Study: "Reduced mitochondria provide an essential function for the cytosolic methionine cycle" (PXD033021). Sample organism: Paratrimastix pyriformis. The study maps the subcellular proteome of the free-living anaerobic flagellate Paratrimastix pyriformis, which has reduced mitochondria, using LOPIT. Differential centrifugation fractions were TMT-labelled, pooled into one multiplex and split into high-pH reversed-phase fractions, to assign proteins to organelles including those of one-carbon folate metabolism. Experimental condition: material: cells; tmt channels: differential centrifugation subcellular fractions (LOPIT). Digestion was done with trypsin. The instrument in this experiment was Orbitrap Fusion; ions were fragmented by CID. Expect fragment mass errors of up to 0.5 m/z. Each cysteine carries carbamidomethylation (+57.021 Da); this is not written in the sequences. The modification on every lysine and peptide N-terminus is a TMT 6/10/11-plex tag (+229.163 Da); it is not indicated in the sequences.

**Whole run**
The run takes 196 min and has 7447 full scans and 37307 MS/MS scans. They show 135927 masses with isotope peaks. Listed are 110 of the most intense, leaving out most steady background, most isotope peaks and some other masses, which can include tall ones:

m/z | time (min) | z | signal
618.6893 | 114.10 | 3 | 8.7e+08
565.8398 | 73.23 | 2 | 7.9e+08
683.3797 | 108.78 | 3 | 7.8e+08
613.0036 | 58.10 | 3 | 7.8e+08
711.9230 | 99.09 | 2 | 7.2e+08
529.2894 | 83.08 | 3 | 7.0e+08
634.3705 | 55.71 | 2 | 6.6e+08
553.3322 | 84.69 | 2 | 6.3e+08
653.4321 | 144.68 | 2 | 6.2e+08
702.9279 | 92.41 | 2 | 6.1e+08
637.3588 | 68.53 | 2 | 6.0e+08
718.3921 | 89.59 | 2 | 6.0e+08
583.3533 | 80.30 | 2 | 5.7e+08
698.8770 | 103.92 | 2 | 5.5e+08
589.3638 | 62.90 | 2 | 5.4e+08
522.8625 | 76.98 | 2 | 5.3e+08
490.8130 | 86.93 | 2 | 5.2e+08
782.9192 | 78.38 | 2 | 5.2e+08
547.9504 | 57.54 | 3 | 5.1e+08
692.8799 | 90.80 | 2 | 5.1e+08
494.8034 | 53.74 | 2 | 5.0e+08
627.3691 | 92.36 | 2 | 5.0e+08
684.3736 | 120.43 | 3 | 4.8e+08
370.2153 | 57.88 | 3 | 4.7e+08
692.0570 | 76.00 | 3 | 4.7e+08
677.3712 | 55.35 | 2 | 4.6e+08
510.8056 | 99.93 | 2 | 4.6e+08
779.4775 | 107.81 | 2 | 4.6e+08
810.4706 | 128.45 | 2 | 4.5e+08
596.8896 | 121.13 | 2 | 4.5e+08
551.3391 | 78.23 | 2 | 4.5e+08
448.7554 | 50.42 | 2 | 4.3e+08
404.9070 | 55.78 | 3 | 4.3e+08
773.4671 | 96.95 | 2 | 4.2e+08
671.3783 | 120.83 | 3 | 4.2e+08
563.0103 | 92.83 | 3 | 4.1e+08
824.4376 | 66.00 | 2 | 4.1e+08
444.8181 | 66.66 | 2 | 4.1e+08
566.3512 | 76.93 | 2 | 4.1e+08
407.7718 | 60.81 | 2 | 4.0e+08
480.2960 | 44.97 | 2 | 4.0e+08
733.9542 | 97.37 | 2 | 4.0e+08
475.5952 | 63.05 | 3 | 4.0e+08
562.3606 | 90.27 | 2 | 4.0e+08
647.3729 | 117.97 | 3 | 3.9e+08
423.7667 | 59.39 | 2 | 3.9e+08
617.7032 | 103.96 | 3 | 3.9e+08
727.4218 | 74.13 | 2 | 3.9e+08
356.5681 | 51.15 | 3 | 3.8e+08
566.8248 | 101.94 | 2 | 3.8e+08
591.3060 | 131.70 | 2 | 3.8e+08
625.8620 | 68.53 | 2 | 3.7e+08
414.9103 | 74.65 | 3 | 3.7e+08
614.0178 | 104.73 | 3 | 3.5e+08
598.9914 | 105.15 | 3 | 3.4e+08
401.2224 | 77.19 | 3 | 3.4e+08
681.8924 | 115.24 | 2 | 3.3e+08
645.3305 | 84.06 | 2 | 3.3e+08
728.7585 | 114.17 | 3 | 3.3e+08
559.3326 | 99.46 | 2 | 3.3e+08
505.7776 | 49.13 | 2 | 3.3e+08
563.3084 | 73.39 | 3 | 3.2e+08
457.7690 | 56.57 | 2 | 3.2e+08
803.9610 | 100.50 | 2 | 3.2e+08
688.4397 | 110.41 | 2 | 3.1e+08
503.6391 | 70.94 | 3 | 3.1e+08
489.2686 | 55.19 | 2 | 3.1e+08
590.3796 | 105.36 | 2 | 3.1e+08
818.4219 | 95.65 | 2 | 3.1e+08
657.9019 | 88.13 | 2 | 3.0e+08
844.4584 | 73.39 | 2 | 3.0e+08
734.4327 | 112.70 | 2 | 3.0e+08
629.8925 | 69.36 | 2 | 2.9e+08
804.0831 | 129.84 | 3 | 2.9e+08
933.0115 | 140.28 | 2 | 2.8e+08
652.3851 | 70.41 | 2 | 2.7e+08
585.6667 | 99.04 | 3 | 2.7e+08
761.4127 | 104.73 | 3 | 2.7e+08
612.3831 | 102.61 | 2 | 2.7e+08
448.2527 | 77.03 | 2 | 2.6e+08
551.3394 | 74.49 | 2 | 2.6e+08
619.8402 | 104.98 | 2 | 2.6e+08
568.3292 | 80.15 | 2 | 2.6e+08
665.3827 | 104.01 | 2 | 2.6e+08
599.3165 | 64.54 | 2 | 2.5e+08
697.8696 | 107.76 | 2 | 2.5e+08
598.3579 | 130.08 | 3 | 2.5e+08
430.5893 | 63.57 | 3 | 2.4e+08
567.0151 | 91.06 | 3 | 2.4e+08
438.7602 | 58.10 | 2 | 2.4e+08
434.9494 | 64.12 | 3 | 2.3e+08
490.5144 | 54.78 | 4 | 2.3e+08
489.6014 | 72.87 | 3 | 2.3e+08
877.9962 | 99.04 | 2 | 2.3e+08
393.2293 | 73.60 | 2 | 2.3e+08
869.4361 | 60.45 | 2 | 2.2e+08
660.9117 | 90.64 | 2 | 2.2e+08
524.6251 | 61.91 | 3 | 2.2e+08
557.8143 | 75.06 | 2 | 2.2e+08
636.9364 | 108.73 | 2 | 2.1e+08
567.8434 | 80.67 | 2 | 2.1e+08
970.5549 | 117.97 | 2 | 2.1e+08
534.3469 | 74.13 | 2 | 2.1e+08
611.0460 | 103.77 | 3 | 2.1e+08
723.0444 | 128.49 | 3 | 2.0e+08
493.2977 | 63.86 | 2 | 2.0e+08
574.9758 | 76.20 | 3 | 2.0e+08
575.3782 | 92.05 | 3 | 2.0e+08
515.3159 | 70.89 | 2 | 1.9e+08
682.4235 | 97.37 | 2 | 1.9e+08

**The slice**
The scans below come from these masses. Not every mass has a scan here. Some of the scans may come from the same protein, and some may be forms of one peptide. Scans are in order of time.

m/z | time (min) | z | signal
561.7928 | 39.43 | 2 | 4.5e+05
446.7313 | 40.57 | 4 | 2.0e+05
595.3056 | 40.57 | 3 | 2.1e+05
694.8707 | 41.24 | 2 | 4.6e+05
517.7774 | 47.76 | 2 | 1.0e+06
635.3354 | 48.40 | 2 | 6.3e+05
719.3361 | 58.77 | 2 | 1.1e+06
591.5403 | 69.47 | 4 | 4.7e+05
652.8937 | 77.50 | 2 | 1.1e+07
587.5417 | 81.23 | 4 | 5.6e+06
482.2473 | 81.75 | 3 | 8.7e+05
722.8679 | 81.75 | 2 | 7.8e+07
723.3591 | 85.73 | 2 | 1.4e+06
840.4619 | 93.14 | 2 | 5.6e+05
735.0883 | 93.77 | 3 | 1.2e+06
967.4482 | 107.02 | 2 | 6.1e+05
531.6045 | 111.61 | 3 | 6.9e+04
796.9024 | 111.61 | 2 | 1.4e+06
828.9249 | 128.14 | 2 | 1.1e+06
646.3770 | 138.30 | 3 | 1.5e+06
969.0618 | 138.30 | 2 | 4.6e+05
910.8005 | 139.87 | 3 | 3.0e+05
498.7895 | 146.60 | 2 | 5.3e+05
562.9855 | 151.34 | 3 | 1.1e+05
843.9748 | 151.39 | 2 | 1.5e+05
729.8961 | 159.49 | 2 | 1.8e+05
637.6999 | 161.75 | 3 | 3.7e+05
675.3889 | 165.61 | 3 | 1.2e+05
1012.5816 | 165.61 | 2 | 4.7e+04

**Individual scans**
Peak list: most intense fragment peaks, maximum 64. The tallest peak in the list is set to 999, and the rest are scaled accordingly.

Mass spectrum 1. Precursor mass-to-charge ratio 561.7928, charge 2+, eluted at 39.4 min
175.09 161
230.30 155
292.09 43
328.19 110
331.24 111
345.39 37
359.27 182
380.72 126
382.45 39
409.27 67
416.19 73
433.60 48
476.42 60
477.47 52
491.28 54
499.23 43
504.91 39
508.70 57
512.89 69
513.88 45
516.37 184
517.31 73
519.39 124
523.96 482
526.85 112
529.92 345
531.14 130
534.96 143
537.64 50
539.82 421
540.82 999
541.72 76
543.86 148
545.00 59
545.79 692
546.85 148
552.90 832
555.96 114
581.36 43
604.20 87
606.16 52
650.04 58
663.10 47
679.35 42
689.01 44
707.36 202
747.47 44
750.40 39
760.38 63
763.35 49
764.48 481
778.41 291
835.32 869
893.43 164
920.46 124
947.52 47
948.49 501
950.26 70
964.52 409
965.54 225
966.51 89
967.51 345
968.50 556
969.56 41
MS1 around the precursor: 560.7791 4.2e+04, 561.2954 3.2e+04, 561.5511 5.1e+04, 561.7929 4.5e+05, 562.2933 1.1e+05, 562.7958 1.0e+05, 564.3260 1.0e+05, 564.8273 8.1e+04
Matched peaks: 175.09 [y1 +R], 345.39 [y3 +GI], 764.48 [y7], 359.27 [b1 +E], 519.39 [b2 +C], 606.16 [b3 +S], 707.36 [b4 +T], 778.41 [b5 +A], 835.32 [b6 +G], 948.49 [b7 +I], 328.19 [y3-NH3], 747.47 [y7-NH3], 760.38 [b5-H2O], 331.24 [a1], 491.28 [a2], 679.35 [a4], 750.40 [a5], 920.46 [a7], 552.90 [prec-H2O++]
Best candidate: ECSTAGIR
Est. probability: 95%
Source protein: Ion-transporting P-type ATPase (PAPYR_4955, A0ABQ8ULM8)

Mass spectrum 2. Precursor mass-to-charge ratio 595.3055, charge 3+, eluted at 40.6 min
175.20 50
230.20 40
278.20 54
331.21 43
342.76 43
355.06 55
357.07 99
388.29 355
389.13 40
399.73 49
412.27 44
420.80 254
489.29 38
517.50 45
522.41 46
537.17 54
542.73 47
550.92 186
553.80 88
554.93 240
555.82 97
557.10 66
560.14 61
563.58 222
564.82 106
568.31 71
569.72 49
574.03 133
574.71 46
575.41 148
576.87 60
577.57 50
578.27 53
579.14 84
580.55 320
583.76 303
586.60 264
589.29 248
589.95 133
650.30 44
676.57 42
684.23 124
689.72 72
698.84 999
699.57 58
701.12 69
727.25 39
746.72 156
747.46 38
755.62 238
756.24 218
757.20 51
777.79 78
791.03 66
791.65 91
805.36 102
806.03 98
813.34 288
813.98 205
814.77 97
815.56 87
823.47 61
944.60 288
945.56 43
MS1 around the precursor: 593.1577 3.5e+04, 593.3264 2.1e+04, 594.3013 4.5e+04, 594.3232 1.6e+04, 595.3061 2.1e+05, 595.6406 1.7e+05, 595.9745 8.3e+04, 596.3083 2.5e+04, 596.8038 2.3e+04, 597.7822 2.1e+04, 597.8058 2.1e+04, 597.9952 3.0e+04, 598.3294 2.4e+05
Matched peaks: 175.20 [y1 +R], 388.29 [y3 +NV], 944.60 [y8], 550.92 [y9++ +R], 331.21 [b1 +T], 342.76 [b4++ +SHE], 420.80 [b5++ +R], 698.84 [b10++], 756.24 [b11++ +N], 805.36 [b12++ +V], 823.47 [b5-NH3], 684.23 [y11++ or b4], 389.13 [y3 isotope], 945.56 [y8 isotope]
Best candidate: TSHERPTGWDNVR
Est. probability: 99%
Source protein: dolichyl-diphosphooligosaccharide--protein glycotransferase (PAPYR_2101, A0ABQ8UQT7)

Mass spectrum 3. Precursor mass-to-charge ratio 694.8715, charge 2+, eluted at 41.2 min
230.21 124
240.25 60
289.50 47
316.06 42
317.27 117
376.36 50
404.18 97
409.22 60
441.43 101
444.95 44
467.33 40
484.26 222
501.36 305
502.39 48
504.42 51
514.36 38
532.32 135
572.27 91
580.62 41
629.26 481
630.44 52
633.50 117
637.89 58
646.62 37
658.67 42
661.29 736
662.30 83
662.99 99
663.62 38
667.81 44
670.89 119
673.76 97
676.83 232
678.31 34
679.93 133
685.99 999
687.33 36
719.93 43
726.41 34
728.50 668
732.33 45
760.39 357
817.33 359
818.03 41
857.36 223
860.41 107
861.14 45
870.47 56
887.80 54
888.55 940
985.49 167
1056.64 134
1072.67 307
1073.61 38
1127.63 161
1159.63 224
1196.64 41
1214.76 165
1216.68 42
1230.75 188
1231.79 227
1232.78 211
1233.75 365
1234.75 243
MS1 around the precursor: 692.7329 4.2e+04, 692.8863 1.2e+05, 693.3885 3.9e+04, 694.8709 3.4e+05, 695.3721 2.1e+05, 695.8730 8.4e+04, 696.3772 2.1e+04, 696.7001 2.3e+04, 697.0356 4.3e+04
Matched peaks: 501.36 [y5], 572.27 [y6 +A], 629.26 [y7 +G], 728.50 [y8 +V], 857.36 [y9 +E], 1072.67 [y11 +SQ], 317.27 [b1 +S], 532.32 [b3 +SQ], 661.29 [b4 +E], 760.39 [b5 +V], 817.33 [b6 +G], 888.55 [b7 +A], 1056.64 [b9 +PA], 1127.63 [b10 +A], 1214.76 [b11 +S], 316.06 [y3-NH3], 514.36 [b3-H2O], 870.47 [b7-H2O], 1196.64 [b11-H2O], 376.36 [a2], 504.42 [a3], 633.50 [a4], 732.33 [a5], 860.41 [a7], 404.18 [y4 or b2], 484.26 [y5-NH3 or y10-H2O++], 985.49 [y10 or b8], 685.99 [prec-H2O++], 502.39 [y5 isotope], 630.44 [y7 isotope], 662.30 [b4 isotope], 1073.61 [y11 isotope]
Best candidate: SSQEVGAPAASR
Est. probability: 99%
Source protein: NSFL1 cofactor p47 (PAPYR_1054, A0ABQ8UTG2)

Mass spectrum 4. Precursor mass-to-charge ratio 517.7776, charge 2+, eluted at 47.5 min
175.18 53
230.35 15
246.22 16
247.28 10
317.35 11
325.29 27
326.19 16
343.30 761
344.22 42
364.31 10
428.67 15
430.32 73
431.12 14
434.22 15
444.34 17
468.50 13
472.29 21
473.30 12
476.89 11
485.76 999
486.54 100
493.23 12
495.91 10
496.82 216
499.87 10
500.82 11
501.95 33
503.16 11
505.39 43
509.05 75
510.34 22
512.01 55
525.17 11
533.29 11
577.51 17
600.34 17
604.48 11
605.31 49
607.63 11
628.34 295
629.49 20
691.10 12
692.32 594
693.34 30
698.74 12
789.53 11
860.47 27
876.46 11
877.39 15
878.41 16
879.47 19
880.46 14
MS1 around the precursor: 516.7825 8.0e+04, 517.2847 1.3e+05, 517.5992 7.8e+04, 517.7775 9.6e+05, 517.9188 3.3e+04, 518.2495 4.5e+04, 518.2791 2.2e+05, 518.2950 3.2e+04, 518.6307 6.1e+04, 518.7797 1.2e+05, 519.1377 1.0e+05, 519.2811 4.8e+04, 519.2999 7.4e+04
Matched peaks: 175.18 [y1 +R], 343.30 [y3 +PA], 605.31 [y5 +M(ox)D], 430.32 [b2 +SL], 692.32 [b4 +M(ox)D], 860.47 [b6 +PA], 325.29 [y3-H2O], 509.05 [prec-H2O++], 431.12 [b2 isotope], 693.34 [b4 isotope]
Best candidate: SLM(ox)DPAR
Est. probability: 80%
Next best: other, probability 20%
Source protein: dolichyl-diphosphooligosaccharide--protein glycotransferase (PAPYR_2101, A0ABQ8UQT7), if the peptide is right

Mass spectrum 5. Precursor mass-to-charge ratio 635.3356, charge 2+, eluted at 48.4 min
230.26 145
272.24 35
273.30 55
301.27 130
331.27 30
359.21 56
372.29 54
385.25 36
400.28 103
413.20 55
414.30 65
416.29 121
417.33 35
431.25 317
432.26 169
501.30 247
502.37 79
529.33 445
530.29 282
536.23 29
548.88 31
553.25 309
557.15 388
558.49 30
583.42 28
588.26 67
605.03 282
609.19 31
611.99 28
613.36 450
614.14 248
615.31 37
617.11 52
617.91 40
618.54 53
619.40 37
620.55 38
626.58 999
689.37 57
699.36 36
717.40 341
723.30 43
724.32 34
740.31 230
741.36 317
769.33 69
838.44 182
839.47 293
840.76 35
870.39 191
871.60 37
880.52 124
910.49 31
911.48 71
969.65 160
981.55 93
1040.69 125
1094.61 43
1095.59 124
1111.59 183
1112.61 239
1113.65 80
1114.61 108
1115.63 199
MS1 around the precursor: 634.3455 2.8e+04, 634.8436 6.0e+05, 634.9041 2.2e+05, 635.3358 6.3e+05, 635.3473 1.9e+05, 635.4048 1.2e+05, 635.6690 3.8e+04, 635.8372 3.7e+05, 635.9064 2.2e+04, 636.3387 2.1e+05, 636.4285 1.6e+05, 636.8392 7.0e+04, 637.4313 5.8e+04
Matched peaks: 553.25 [y4], 769.33 [y6 +SE], 385.25 [y6++], 870.39 [y7 +T], 969.65 [y8 +V], 301.27 [b1 +A], 400.28 [b2 +V], 501.30 [b3 +T], 588.26 [b4 +S], 717.40 [b5 +E], 880.52 [b6 +Y], 981.55 [b7 +T], 1095.59 [b8 +N], 536.23 [y4-NH3], 699.36 [b5-H2O], 273.30 [a1], 689.37 [a5], 626.58 [prec-H2O++], 502.37 [b3 isotope]
Best candidate: AVTSEYTNR
Est. probability: 99%
Source protein: Cation-transporting ATPase (PAPYR_2461, A0ABQ8UPB3)

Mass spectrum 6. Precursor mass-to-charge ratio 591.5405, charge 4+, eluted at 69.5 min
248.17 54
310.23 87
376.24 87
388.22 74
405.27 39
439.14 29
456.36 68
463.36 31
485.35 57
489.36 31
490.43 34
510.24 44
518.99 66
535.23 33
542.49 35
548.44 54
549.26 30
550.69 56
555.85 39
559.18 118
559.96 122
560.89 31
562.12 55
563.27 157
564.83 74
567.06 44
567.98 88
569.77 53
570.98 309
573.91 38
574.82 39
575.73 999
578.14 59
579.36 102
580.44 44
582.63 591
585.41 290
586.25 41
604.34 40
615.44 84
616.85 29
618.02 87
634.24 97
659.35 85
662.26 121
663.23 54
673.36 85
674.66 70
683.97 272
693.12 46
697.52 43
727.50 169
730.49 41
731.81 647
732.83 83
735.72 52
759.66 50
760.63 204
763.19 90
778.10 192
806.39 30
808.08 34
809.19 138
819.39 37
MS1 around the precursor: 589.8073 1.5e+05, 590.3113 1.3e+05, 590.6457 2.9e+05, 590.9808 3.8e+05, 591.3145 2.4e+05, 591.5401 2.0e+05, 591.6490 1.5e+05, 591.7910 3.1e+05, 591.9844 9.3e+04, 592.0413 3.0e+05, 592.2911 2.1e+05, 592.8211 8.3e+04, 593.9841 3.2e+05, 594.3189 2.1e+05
Matched peaks: 388.22 [y3 +NVR], 615.44 [y10++], 683.97 [y11++ +H], 727.50 [y12++ +S], 778.10 [y13++ +T], 563.27 [b3 +FGE], 662.26 [b4 +V], 659.35 [b15+++], 535.23 [a3], 567.98 [b8++ or y14+++], 809.19 [b5 or b12++], 663.23 [b4 isotope]
Best candidate: FGEVM(ox)TSHERPTGWDNVR
Est. probability: 99%
Source protein: dolichyl-diphosphooligosaccharide--protein glycotransferase (PAPYR_2101, A0ABQ8UQT7)

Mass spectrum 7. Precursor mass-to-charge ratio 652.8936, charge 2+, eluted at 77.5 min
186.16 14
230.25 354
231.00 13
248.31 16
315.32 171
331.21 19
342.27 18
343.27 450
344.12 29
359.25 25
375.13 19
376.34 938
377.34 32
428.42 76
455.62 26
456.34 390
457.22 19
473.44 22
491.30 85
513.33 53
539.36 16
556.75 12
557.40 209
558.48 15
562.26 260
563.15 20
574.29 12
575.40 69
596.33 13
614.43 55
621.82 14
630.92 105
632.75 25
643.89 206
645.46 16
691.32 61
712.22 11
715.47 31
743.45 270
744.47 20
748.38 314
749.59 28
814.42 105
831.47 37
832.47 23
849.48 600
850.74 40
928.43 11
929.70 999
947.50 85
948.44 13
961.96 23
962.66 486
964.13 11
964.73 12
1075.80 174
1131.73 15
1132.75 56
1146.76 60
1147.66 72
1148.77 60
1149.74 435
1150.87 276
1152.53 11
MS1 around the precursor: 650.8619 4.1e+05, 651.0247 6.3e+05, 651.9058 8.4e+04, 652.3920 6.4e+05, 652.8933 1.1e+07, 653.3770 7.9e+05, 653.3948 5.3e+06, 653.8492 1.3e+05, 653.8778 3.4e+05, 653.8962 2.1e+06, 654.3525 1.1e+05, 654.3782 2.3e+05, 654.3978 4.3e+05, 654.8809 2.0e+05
Matched peaks: 376.34 [y1 +K], 491.30 [y2 +D], 562.26 [y3 +A], 691.32 [y4 +E], 748.38 [y5 +G], 849.48 [y6 +T], 962.66 [y7 +I], 343.27 [b1 +L], 456.34 [b2 +I], 557.40 [b3 +T], 614.43 [b4 +G], 743.45 [b5 +E], 814.42 [b6 +A], 929.70 [b7 +D], 359.25 [y1-NH3], 831.47 [y6-H2O], 315.32 [a1], 428.42 [a2], 715.47 [a5], 643.89 [prec-H2O++], 377.34 [y1 isotope], 457.22 [b2 isotope], 558.48 [b3 isotope], 563.15 [y3 isotope], 744.47 [b5 isotope]
Best candidate: LITGEADK
Est. probability: 99%
Source protein: Pre-mRNA-splicing factor prp5 (PAPYR_3289, A0ABQ8UP91)

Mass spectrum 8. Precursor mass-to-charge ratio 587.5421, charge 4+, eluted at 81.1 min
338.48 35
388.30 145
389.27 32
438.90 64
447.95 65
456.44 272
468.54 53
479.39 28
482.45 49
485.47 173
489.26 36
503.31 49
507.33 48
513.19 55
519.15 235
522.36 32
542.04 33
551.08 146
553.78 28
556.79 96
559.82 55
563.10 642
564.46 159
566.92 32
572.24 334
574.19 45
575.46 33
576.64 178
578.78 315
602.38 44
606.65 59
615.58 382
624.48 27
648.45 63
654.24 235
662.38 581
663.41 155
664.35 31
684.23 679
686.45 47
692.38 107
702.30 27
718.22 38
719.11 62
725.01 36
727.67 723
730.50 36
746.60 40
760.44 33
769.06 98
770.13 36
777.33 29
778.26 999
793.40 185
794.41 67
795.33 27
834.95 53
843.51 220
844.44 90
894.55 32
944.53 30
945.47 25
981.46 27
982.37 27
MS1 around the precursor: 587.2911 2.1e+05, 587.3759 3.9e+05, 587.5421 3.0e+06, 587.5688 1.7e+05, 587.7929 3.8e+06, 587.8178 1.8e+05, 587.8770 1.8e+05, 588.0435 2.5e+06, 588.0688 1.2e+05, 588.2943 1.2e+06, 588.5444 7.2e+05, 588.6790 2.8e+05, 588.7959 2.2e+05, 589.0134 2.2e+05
Relative to scan 6, the neutral mass is about 15.99 Da lighter. The peaks in common include scan 6's b4, y3, y10++, y11++, y12++ and y13++. Moved by the same mass, divided by the ion's charge: that scan's b15+++ to 654.24.
Matched peaks: 388.30 [y3 +NVR], 503.31 [y4 +D], 944.53 [y8], 551.08 [y9++ +R], 615.58 [y10++ +E], 684.23 [y11++ +H], 456.44 [y11+++], 727.67 [y12++ +S], 485.47 [y12+++], 778.26 [y13++ +T], 519.15 [y13+++], 843.51 [y14++ +M], 662.38 [b4], 793.40 [b5 +M], 894.55 [b6 +T], 981.46 [b7 +S], 624.48 [b9++ +HE], 654.24 [b15+++], 692.38 [b16+++ +N], 769.06 [y13-H2O++], 389.27 [y3 isotope], 663.41 [b4 isotope], 794.41 [b5 isotope]
Best candidate: FGEVMTSHERPTGWDNVR
Est. probability: 99%
Source protein: dolichyl-diphosphooligosaccharide--protein glycotransferase (PAPYR_2101, A0ABQ8UQT7)

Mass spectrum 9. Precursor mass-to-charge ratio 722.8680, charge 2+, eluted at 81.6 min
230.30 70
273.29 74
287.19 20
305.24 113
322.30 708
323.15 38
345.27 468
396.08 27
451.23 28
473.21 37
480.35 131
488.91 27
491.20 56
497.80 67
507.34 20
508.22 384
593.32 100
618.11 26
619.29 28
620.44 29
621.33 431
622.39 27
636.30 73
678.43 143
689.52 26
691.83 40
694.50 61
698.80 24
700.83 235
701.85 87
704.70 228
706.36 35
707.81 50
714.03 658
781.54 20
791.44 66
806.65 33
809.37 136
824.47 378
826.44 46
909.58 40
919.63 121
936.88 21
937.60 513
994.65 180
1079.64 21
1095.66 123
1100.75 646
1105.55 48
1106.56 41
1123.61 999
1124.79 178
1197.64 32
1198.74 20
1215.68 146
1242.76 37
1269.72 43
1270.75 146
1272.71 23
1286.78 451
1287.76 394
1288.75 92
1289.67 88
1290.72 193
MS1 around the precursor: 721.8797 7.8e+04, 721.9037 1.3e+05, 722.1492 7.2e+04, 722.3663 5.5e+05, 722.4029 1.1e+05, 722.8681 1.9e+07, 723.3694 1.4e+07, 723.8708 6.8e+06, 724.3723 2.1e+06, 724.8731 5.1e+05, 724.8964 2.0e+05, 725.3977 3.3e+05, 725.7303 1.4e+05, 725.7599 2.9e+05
Matched peaks: 322.30 [y2 +FR], 451.23 [y3 +E], 636.30 [y5 +QG], 824.47 [y7 +TS], 937.60 [y8 +L], 1100.75 [y9 +Y], 345.27 [b1 +D], 621.33 [b3 +YL], 809.37 [b5 +TS], 994.65 [b7 +QG], 1123.61 [b8 +E], 1270.75 [b9 +F], 305.24 [y2-NH3], 619.29 [y5-NH3], 706.36 [y6-NH3], 704.70 [b4-H2O], 791.44 [b5-H2O], 1105.55 [b8-H2O], 480.35 [a2], 593.32 [a3], 694.50 [a4], 781.54 [a5], 909.58 [a6], 1095.66 [a8], 1242.76 [a9], 508.22 [y4 or b2], 919.63 [b6-H2O or y8-H2O], 714.03 [prec-H2O++], 622.39 [b3 isotope], 1124.79 [b8 isotope]
Best candidate: DYLTSQGEFR
Est. probability: 99%
Source protein: dolichyl-diphosphooligosaccharide--protein glycotransferase (PAPYR_2101, A0ABQ8UQT7)

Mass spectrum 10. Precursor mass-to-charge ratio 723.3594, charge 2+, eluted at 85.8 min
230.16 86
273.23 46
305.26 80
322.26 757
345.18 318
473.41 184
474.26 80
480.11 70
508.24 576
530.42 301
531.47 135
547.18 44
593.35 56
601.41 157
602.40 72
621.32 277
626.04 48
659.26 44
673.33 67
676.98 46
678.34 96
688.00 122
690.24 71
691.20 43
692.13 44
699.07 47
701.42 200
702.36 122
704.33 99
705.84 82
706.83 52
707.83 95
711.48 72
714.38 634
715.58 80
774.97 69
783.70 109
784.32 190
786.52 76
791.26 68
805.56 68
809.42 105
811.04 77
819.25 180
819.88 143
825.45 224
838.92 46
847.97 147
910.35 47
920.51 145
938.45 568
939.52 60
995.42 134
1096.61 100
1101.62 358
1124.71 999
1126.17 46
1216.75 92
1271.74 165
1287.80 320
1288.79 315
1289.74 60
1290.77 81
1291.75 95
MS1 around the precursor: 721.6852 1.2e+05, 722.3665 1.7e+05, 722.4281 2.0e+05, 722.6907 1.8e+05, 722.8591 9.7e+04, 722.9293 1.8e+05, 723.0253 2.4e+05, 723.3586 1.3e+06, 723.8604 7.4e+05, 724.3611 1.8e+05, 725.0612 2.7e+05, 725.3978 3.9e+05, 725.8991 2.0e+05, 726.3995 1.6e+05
Compared with scan 9, this peptide measures about 0.98 Da heavier. The peaks in common include that scan's b1, b3, b5 and y2.
Matched peaks: 322.26 [y2 +FR], 825.45 [y7], 938.45 [y8 +L], 1101.62 [y9 +Y], 345.18 [b1 +D], 621.32 [b3 +YL], 809.42 [b5 +TS], 995.42 [b7 +Q(deam)G], 1124.71 [b8 +E], 1271.74 [b9 +F], 305.26 [y2-NH3], 704.33 [b4-H2O], 791.26 [b5-H2O], 480.11 [a2], 593.35 [a3], 508.24 [y4 or b2], 920.51 [b6-H2O or y8-H2O], 714.38 [prec-H2O++], 939.52 [y8 isotope]
Best candidate: DYLTSQ(deam)GEFR
Est. probability: 98%
Source protein: dolichyl-diphosphooligosaccharide--protein glycotransferase (PAPYR_2101, A0ABQ8UQT7)

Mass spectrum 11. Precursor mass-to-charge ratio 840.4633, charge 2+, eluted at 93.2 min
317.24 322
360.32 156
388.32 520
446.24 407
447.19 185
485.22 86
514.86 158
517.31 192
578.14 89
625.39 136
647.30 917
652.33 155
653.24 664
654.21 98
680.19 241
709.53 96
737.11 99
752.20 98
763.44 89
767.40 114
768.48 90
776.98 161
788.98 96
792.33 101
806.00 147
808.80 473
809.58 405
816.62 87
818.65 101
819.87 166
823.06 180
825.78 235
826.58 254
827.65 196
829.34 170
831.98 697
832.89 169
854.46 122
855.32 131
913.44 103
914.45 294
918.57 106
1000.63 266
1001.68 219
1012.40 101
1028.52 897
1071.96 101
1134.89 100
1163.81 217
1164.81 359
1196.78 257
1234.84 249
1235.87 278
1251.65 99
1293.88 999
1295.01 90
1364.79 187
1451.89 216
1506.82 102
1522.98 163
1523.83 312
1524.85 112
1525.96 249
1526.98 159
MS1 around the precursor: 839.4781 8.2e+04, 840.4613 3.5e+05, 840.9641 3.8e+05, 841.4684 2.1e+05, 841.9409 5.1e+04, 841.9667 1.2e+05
Matched peaks: 826.58 [y8], 913.44 [y9 +S], 1000.63 [y10 +S], 1163.81 [y11 +Y], 1234.84 [y12 +A], 446.24 [b2 +SE], 517.31 [b3 +A], 767.40 [b5 +YS], 854.46 [b6 +S], 625.39 [y6-NH3], 652.33 [a4], 317.24 [y3 or b1]
Best candidate: SEAYSSPSIVLAAR
Est. probability: 70%
Next best: other, probability 30%
Source protein: dolichyl-diphosphooligosaccharide--protein glycotransferase (PAPYR_2101, A0ABQ8UQT7), if the peptide is right

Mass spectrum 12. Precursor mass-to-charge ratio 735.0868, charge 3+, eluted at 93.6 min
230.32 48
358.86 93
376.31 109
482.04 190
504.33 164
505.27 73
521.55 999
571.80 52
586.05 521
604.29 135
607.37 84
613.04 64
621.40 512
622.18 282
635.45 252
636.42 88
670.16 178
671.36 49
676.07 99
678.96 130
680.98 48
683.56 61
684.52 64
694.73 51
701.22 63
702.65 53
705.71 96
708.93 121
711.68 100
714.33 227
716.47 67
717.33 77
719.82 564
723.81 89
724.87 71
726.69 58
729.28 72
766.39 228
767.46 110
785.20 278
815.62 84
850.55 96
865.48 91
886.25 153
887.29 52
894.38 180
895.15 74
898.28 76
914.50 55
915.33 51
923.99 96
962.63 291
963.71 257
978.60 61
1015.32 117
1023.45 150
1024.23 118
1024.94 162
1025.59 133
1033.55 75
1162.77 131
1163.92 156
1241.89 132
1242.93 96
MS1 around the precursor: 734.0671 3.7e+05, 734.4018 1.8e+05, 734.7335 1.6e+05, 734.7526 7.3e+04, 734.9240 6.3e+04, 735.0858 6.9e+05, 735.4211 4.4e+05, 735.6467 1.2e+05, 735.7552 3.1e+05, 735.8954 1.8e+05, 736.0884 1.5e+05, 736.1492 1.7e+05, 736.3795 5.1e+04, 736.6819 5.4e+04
Matched peaks: 376.31 [y1 +K], 504.33 [y2 +Q], 635.45 [y3 +M], 766.39 [y4 +M], 865.48 [y5 +V], 962.63 [y6 +P], 482.04 [y6++], 1033.55 [y7 +A], 1162.77 [y8 +E], 716.47 [b2 +EK], 358.86 [b2++], 521.55 [b5++ +PLD], 586.05 [b6++ +E], 1241.89 [b7 +A], 621.40 [b7++], 670.16 [b8++ +P], 719.82 [b9++ +V], 785.20 [b10++ +M], 850.55 [b11++ +M], 729.28 [prec-H2O+++], 505.27 [y2 isotope], 636.42 [y3 isotope], 767.46 [y4 isotope], 1242.93 [b7 isotope]
Best candidate: EKPLDEAPVMMQK
Est. probability: 99%
Source protein: Uncharacterized protein (PAPYR_2312, A0ABQ8UQ33)

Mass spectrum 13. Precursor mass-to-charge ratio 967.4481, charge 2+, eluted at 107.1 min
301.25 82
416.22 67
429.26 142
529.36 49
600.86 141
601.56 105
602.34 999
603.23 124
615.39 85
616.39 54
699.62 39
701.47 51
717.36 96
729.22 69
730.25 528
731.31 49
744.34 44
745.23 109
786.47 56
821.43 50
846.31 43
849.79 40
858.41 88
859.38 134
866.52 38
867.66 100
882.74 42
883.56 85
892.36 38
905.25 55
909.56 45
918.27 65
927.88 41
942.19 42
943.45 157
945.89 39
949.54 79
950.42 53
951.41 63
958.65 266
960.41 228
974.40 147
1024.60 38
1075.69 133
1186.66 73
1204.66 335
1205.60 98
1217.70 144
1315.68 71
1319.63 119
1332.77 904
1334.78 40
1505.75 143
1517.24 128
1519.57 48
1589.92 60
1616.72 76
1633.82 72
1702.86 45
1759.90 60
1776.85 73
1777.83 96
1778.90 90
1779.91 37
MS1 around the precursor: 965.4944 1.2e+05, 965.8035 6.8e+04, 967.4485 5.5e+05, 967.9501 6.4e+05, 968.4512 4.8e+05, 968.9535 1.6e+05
Matched peaks: 416.22 [y4], 602.34 [y5 +W], 717.36 [y6 +D], 846.31 [y7 +E], 960.41 [y8 +N], 1075.69 [y9 +D], 1204.66 [y10 +E], 1319.63 [y11 +D], 1505.75 [y12 +W], 1633.82 [y13 +Q], 301.25 [b1 +A], 429.26 [b2 +Q], 615.39 [b3 +W], 730.25 [b4 +D], 859.38 [b5 +E], 974.40 [b6 +D], 1217.70 [b8 +NE], 1332.77 [b9 +D], 1589.92 [b11 +WA], 1702.86 [b12 +L], 1759.90 [b13 +G], 943.45 [y8-NH3], 529.36 [y9-H2O++], 1186.66 [y10-H2O], 744.34 [y12-H2O++], 1616.72 [y13-NH3], 1315.68 [b9-NH3], 958.65 [prec-H2O++], 603.23 [y5 isotope], 731.31 [b4 isotope], 1205.60 [y10 isotope]
Best candidate: AQWDEDNEDWALGR
Est. probability: 99%
Source protein: Kinesin-like protein (PAPYR_5627, A0ABQ8UHD6)

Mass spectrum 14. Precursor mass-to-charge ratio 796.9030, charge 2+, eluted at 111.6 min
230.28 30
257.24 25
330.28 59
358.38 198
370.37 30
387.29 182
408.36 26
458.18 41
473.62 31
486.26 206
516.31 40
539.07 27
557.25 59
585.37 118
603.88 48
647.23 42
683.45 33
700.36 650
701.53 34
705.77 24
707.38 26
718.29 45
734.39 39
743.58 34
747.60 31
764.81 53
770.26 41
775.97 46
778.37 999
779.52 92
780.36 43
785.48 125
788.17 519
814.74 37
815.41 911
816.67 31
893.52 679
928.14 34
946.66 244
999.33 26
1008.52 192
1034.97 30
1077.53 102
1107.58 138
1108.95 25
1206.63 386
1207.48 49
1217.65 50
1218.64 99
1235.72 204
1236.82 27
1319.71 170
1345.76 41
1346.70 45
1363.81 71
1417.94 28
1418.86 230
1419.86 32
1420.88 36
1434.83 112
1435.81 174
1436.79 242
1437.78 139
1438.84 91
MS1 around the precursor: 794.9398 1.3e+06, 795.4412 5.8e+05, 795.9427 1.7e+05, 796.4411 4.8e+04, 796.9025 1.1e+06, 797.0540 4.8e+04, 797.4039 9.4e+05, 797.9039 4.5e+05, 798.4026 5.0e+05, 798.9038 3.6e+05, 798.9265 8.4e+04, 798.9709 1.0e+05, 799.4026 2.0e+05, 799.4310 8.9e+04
Matched peaks: 387.29 [y3 +LVR], 516.31 [y4 +E], 778.37 [y6 +MM], 893.52 [y7 +D], 1008.52 [y8 +D], 1107.58 [y9 +V], 1235.72 [y10 +Q], 358.38 [b1 +Q], 486.26 [b2 +Q], 585.37 [b3 +V], 700.36 [b4 +D], 815.41 [b5 +D], 946.66 [b6 +M], 1077.53 [b7 +M], 1206.63 [b8 +E], 1319.71 [b9 +L], 1418.86 [b10 +V], 257.24 [y2-NH3], 370.37 [y3-NH3], 1217.65 [y10-H2O], 1218.64 [y10-NH3], 683.45 [b4-NH3], 330.28 [a1], 788.17 [prec-H2O++], 701.53 [b4 isotope], 779.52 [y6 isotope], 1207.48 [b8 isotope], 1236.82 [y10 isotope], 1419.86 [b10 isotope]
Best candidate: QQVDDMMELVR
Est. probability: 99%
Source protein: Kinesin motor domain-containing protein (PAPYR_3106, A0ABQ8UPU2)

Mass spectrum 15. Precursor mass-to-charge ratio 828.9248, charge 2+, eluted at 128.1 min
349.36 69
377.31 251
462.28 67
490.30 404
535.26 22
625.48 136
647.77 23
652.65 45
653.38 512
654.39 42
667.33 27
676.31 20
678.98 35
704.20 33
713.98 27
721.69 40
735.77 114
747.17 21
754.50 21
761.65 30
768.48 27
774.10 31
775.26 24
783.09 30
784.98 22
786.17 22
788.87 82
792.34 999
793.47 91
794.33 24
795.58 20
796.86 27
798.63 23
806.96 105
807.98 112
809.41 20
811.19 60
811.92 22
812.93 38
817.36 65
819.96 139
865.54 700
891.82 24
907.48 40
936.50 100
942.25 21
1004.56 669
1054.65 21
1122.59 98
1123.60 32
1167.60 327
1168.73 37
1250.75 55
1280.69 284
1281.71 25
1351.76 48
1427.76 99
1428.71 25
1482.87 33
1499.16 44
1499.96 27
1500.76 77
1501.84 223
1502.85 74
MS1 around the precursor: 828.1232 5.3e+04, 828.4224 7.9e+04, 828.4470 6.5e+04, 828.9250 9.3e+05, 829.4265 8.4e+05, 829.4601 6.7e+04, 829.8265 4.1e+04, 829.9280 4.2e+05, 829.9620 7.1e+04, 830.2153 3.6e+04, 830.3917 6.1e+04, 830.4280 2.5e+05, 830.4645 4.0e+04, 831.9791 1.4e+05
Matched peaks: 535.26 [y4], 792.34 [y6 +AW], 907.48 [y7 +D], 1004.56 [y8 +P], 1167.60 [y9 +Y], 1280.69 [y10 +L], 377.31 [b1 +F], 490.30 [b2 +L], 653.38 [b3 +Y], 865.54 [b5 +PD], 936.50 [b6 +A], 1122.59 [b7 +W], 1250.75 [b8 +Q], 1351.76 [b9 +T], 1482.87 [b10 +M], 349.36 [a1], 462.28 [a2], 625.48 [a3], 819.96 [prec-H2O++], 654.39 [b3 isotope], 793.47 [y6 isotope], 1123.60 [b7 isotope], 1168.73 [y9 isotope], 1281.71 [y10 isotope]
Best candidate: FLYPDAWQTMR
Est. probability: 99%
Source protein: F-box domain-containing protein (PAPYR_8922, A0ABQ8U9N6)

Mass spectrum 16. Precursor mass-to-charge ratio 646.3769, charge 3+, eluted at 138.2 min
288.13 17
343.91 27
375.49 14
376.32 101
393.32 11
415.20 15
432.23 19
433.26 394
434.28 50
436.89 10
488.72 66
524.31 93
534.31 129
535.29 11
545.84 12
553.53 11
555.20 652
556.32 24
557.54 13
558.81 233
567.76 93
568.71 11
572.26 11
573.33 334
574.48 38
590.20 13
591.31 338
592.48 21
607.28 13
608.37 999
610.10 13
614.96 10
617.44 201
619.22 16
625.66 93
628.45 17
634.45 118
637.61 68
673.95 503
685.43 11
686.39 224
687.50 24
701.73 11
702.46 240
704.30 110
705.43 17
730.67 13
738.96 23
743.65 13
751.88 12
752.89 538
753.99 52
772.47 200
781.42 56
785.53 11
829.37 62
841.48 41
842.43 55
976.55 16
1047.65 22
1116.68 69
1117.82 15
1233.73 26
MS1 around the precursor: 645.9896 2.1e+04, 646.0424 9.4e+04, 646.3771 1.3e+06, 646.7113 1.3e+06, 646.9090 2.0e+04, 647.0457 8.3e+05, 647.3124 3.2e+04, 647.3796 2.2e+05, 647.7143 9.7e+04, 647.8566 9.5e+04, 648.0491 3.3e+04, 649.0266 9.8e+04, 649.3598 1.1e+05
Matched peaks: 376.32 [y1 +K], 433.26 [y2 +G], 534.31 [y3 +T], 591.31 [y4 +G], 704.30 [y5 +L], 555.20 [y9++], 829.37 [b5], 488.72 [b6++ +F], 1047.65 [b7 +A], 524.31 [b7++], 567.76 [b8++ +S], 1233.73 [b9 +V], 617.44 [b9++], 673.95 [b10++ +L], 702.46 [b11++ +G], 752.89 [b12++ +T], 781.42 [b13++ +G], 573.33 [y4-H2O], 686.39 [y5-H2O], 558.81 [b8-H2O++], 608.37 [b9-H2O++], 772.47 [b13-H2O++], 434.28 [y2 isotope], 535.29 [y3 isotope], 574.48 [y4-H2O isotope], 592.48 [y4 isotope], 687.50 [y5-H2O isotope], 705.43 [y5 isotope]
Best candidate: YPEPIFASVLGTGK
Est. probability: 99%
Source protein: RBR-type E3 ubiquitin transferase (PAPYR_10359, A0ABQ8UBV6)

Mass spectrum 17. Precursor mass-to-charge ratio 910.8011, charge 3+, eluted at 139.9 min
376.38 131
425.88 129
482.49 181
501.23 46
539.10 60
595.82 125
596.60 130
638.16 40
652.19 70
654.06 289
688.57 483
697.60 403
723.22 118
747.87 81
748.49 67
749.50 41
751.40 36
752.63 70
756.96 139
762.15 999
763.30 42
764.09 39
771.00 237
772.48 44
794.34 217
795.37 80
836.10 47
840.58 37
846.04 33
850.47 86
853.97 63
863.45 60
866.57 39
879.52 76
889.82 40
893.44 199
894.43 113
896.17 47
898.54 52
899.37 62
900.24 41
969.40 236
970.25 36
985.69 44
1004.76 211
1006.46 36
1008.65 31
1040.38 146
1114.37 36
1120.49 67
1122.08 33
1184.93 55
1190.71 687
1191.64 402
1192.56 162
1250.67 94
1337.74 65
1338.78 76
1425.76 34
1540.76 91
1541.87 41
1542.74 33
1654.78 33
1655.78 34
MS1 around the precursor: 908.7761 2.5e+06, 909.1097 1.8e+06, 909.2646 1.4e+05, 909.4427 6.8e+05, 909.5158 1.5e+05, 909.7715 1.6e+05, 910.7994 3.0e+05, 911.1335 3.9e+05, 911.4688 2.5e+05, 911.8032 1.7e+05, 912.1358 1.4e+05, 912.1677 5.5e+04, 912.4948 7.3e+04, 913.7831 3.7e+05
Matched peaks: 652.19 [y5], 723.22 [y6 +A], 794.34 [y7 +A], 893.44 [y8 +V], 1006.46 [y9 +I], 1190.71 [y11 +PS], 595.82 [y11++], 1337.74 [y12 +F], 1654.78 [y15 +DDS], 501.23 [b3 +EAA], 751.40 [b5 +HL], 376.38 [b5++], 850.47 [b6 +V], 425.88 [b6++], 482.49 [b7++ +L], 596.60 [b9++ +LD], 654.06 [b10++ +D], 697.60 [b11++ +S], 1540.76 [b12 +F], 771.00 [b12++], 863.45 [b14++ +PS], 969.40 [b16++ +IV], 1004.76 [b17++ +A], 1040.38 [b18++ +A], 688.57 [b11-H2O++], 853.97 [b14-H2O++], 795.37 [y7 isotope], 894.43 [y8 isotope], 1541.87 [b12 isotope], 1655.78 [y15 isotope]
Best candidate: EAAHLVLLDDSFPSIVAACEMGR
Est. probability: 99%
Source protein: Ion-transporting P-type ATPase (PAPYR_4955, A0ABQ8ULM8)

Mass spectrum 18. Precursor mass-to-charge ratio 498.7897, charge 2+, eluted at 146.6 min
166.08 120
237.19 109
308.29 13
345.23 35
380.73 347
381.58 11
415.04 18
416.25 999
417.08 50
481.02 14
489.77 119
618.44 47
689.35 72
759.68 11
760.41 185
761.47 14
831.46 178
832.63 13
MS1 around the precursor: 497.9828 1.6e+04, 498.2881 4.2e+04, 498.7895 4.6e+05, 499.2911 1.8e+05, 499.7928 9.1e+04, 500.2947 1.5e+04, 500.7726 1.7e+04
Matched peaks: 166.08 [y1 +F], 237.19 [y2 +A], 618.44 [b4], 689.35 [b5 +A], 760.41 [b6 +A], 831.46 [b7 +A], 489.77 [prec-H2O++], 761.47 [b6 isotope], 832.63 [b7 isotope]
Best candidate: AGLFAAAF
Est. probability: 99%
Source protein: dolichyl-diphosphooligosaccharide--protein glycotransferase (PAPYR_2101, A0ABQ8UQT7)

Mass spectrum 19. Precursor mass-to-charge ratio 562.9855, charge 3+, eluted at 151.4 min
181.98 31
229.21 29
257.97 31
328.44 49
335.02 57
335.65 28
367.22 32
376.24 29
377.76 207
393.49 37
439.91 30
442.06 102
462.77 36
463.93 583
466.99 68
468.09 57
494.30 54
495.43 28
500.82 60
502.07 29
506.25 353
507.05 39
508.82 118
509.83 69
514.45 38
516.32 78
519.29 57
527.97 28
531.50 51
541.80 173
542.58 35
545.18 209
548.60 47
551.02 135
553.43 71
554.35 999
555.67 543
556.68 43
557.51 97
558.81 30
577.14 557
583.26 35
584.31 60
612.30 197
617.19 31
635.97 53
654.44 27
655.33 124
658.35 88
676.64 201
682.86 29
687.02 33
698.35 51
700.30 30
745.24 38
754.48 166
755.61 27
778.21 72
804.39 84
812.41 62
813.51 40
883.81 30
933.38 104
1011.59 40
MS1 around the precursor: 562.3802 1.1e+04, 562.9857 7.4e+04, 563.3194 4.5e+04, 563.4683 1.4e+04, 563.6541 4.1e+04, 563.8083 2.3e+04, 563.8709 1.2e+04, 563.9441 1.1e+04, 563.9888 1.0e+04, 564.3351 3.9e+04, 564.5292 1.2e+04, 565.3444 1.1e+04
Matched peaks: 335.02 [y2 +CR], 463.93 [y3 +E], 577.14 [y4 +I], 804.39 [y6 +QV], 933.38 [y7 +E], 584.31 [b3 +ILQ], 655.33 [b4 +A], 754.48 [b5 +V], 377.76 [b5++], 442.06 [b6++ +E], 1011.59 [b7 +Q], 506.25 [b7++], 555.67 [b8++ +V], 612.30 [b9++ +I], 676.64 [b10++ +E], 658.35 [y5-H2O], 755.61 [b5 isotope]
Best candidate: ILQAVEQVIECR
Est. probability: 99%
Source protein: RBR-type E3 ubiquitin transferase (PAPYR_10359, A0ABQ8UBV6)

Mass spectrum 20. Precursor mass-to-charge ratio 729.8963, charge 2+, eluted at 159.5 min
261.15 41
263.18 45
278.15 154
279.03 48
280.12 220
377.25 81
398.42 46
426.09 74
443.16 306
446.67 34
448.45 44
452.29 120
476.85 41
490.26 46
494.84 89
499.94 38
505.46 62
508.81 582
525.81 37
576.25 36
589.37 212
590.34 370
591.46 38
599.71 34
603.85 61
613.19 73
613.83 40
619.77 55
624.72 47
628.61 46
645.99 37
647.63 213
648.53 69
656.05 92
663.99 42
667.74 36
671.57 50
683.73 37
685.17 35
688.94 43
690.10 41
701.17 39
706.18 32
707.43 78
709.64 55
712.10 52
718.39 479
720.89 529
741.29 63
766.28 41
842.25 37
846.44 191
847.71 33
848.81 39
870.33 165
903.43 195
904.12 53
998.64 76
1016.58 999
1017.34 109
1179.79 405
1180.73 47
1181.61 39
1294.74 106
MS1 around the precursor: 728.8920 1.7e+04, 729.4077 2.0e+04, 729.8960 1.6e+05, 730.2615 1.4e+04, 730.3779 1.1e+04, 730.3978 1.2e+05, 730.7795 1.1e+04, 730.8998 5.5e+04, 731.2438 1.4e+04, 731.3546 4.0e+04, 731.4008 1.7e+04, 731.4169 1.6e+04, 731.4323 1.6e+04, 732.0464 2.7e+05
Matched peaks: 280.12 [y2 +NF], 443.16 [y3 +Y], 613.19 [y5 +GI], 741.29 [y6 +Q], 870.33 [y7 +E], 377.25 [b1 +F], 490.26 [b2 +L], 589.37 [b3 +V], 718.39 [b4 +E], 846.44 [b5 +Q], 903.43 [b6 +G], 1016.58 [b7 +I], 1179.79 [b8 +Y], 426.09 [y3-NH3], 998.64 [b7-H2O], 720.89 [prec-H2O++], 1180.73 [b8 isotope]
Best candidate: FLVEQGIYNF
Est. probability: 99%
Source protein: dolichyl-diphosphooligosaccharide--protein glycotransferase (PAPYR_2101, A0ABQ8UQT7)

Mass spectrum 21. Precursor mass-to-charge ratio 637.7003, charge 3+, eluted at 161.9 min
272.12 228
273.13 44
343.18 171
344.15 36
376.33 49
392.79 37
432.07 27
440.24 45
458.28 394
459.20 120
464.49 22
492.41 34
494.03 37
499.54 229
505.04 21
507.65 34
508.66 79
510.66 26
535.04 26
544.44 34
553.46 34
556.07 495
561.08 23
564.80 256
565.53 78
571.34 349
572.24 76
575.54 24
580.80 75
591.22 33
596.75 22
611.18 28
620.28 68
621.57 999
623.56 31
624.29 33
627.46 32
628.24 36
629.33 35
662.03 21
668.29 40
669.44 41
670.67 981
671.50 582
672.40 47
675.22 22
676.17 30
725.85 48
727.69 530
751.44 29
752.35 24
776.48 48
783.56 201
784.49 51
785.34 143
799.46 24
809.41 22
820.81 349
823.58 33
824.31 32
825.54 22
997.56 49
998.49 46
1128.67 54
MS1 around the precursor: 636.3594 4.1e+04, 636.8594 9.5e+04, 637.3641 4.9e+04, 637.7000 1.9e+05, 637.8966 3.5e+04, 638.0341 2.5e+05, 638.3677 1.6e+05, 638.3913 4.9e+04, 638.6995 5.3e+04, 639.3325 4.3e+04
Matched peaks: 272.12 [y2 +PR], 670.67 [y6], 783.56 [y7 +L], 492.41 [y9++ +Q(deam)A], 1128.67 [b8], 564.80 [b8++], 621.57 [b9++ +L], 820.81 [b13++], 556.07 [b8-H2O++ or y10++], 784.49 [y7 isotope]
Best candidate: ERLATQQ(deam)ALLPTSPR
Est. probability: 65%
Next best: ERLATQ(deam)QALLPTSPR, probability 10%; other, probability 25%
Source protein: Uncharacterized protein (PAPYR_12509, A0ABQ8U499), if the peptide is right

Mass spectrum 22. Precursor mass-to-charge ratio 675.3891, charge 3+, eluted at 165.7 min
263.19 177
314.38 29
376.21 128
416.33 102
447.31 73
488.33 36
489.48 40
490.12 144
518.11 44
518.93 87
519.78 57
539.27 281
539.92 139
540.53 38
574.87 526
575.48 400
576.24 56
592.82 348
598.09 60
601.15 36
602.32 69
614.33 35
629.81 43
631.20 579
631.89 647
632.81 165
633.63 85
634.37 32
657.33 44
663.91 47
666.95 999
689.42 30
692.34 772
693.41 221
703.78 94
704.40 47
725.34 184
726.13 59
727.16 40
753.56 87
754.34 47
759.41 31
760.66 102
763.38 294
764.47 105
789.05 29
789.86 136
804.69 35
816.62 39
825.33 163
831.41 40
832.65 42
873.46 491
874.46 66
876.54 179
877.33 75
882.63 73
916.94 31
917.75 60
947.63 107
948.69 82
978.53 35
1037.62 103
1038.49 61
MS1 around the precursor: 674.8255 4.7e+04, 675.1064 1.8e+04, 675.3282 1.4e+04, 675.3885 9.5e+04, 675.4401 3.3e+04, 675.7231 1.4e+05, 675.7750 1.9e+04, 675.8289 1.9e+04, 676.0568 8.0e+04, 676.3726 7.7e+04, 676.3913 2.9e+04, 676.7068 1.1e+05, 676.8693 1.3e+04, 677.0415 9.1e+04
Relative to scan 18, the neutral mass is about 1027.58 Da heavier. Shared peaks include scan 18's b5, b6 and b7.
Matched peaks: 692.34 [y6], 763.38 [y7 +A], 876.54 [y8 +I], 947.63 [y9 +A], 703.78 [y14++], 689.42 [b5], 760.66 [b6 +A], 831.41 [b7 +A], 416.33 [b7++], 978.53 [b8 +F], 539.27 [b9++ +V], 574.87 [b10++ +A], 631.20 [b11++ +I], 666.95 [b12++ +A], 693.41 [y6 isotope], 764.47 [y7 isotope], 948.69 [y9 isotope]
Best candidate: AGLFAAAFVAIAPGYISR
Est. probability: 99%
Source protein: dolichyl-diphosphooligosaccharide--protein glycotransferase (PAPYR_2101, A0ABQ8UQT7)

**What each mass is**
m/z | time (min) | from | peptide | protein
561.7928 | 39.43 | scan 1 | ECSTAGIR | Ion-transporting P-type ATPase (A0ABQ8ULM8)
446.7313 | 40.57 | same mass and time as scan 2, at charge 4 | TSHERPTGWDNVR | dolichyl-diphosphooligosaccharide--protein glycotransferase (A0ABQ8UQT7)
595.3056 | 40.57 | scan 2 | TSHERPTGWDNVR | dolichyl-diphosphooligosaccharide--protein glycotransferase (A0ABQ8UQT7)
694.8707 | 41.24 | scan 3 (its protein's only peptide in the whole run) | SSQEVGAPAASR | NSFL1 cofactor p47 (A0ABQ8UTG2) (rests on one peptide)
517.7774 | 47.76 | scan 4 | SLM(ox)DPAR (uncertain) | dolichyl-diphosphooligosaccharide--protein glycotransferase (A0ABQ8UQT7), if the peptide is right
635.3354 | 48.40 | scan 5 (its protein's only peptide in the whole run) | AVTSEYTNR | Cation-transporting ATPase (A0ABQ8UPB3) (rests on one peptide)
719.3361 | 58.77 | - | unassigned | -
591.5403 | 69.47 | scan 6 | FGEVM(ox)TSHERPTGWDNVR | dolichyl-diphosphooligosaccharide--protein glycotransferase (A0ABQ8UQT7)
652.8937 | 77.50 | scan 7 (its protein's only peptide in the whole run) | LITGEADK | Pre-mRNA-splicing factor prp5 (A0ABQ8UP91) (rests on one peptide)
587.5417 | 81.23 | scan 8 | FGEVMTSHERPTGWDNVR | dolichyl-diphosphooligosaccharide--protein glycotransferase (A0ABQ8UQT7)
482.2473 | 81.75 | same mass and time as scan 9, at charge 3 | DYLTSQGEFR | dolichyl-diphosphooligosaccharide--protein glycotransferase (A0ABQ8UQT7)
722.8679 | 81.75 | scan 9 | DYLTSQGEFR | dolichyl-diphosphooligosaccharide--protein glycotransferase (A0ABQ8UQT7)
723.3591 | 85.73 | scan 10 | DYLTSQ(deam)GEFR | dolichyl-diphosphooligosaccharide--protein glycotransferase (A0ABQ8UQT7)
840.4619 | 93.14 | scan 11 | SEAYSSPSIVLAAR (uncertain) | dolichyl-diphosphooligosaccharide--protein glycotransferase (A0ABQ8UQT7), if the peptide is right
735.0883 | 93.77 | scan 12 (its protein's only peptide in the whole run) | EKPLDEAPVMMQK | Uncharacterized protein (A0ABQ8UQ33) (rests on one peptide)
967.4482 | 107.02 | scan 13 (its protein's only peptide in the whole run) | AQWDEDNEDWALGR | Kinesin-like protein (A0ABQ8UHD6) (rests on one peptide)
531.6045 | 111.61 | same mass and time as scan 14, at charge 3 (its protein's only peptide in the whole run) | QQVDDMMELVR | Kinesin motor domain-containing protein (A0ABQ8UPU2) (rests on one peptide)
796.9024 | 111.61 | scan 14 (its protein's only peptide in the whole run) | QQVDDMMELVR | Kinesin motor domain-containing protein (A0ABQ8UPU2) (rests on one peptide)
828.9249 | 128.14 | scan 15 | FLYPDAWQTMR | F-box domain-containing protein (A0ABQ8U9N6)
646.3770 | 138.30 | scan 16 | YPEPIFASVLGTGK | RBR-type E3 ubiquitin transferase (A0ABQ8UBV6)
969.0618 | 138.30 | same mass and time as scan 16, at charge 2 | YPEPIFASVLGTGK | RBR-type E3 ubiquitin transferase (A0ABQ8UBV6)
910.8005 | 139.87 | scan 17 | EAAHLVLLDDSFPSIVAACEMGR | Ion-transporting P-type ATPase (A0ABQ8ULM8)
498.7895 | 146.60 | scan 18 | AGLFAAAF | dolichyl-diphosphooligosaccharide--protein glycotransferase (A0ABQ8UQT7)
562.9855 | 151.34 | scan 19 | ILQAVEQVIECR | RBR-type E3 ubiquitin transferase (A0ABQ8UBV6)
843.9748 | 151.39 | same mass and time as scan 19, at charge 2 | ILQAVEQVIECR | RBR-type E3 ubiquitin transferase (A0ABQ8UBV6)
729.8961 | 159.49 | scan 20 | FLVEQGIYNF | dolichyl-diphosphooligosaccharide--protein glycotransferase (A0ABQ8UQT7)
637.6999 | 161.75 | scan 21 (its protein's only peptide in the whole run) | ERLATQQ(deam)ALLPTSPR (uncertain) | Uncharacterized protein (A0ABQ8U499), if the peptide is right (rests on one peptide)
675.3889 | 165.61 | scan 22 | AGLFAAAFVAIAPGYISR | dolichyl-diphosphooligosaccharide--protein glycotransferase (A0ABQ8UQT7)
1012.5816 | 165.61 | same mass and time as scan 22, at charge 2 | AGLFAAAFVAIAPGYISR | dolichyl-diphosphooligosaccharide--protein glycotransferase (A0ABQ8UQT7)

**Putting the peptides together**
- Scans 1 and 17: 2 peptides of Ion-transporting P-type ATPase (PAPYR_4955, A0ABQ8ULM8). These scans cover residues 654-661 and 801-823 of its 859 residues.
- Scans 2, 6, 8, 9, 10, 18, 20 and 22: 6 peptides of dolichyl-diphosphooligosaccharide--protein glycotransferase (PAPYR_2101, A0ABQ8UQT7). These scans cover residues 895-904, 979-996, 1477-1486 and 1508-1525 of its 1561 residues. Scans 4 and 11 may belong here too.
- Scans 16 and 19: 2 peptides of RBR-type E3 ubiquitin transferase (PAPYR_10359, A0ABQ8UBV6). These scans cover residues 161-174 and 378-389 of its 465 residues.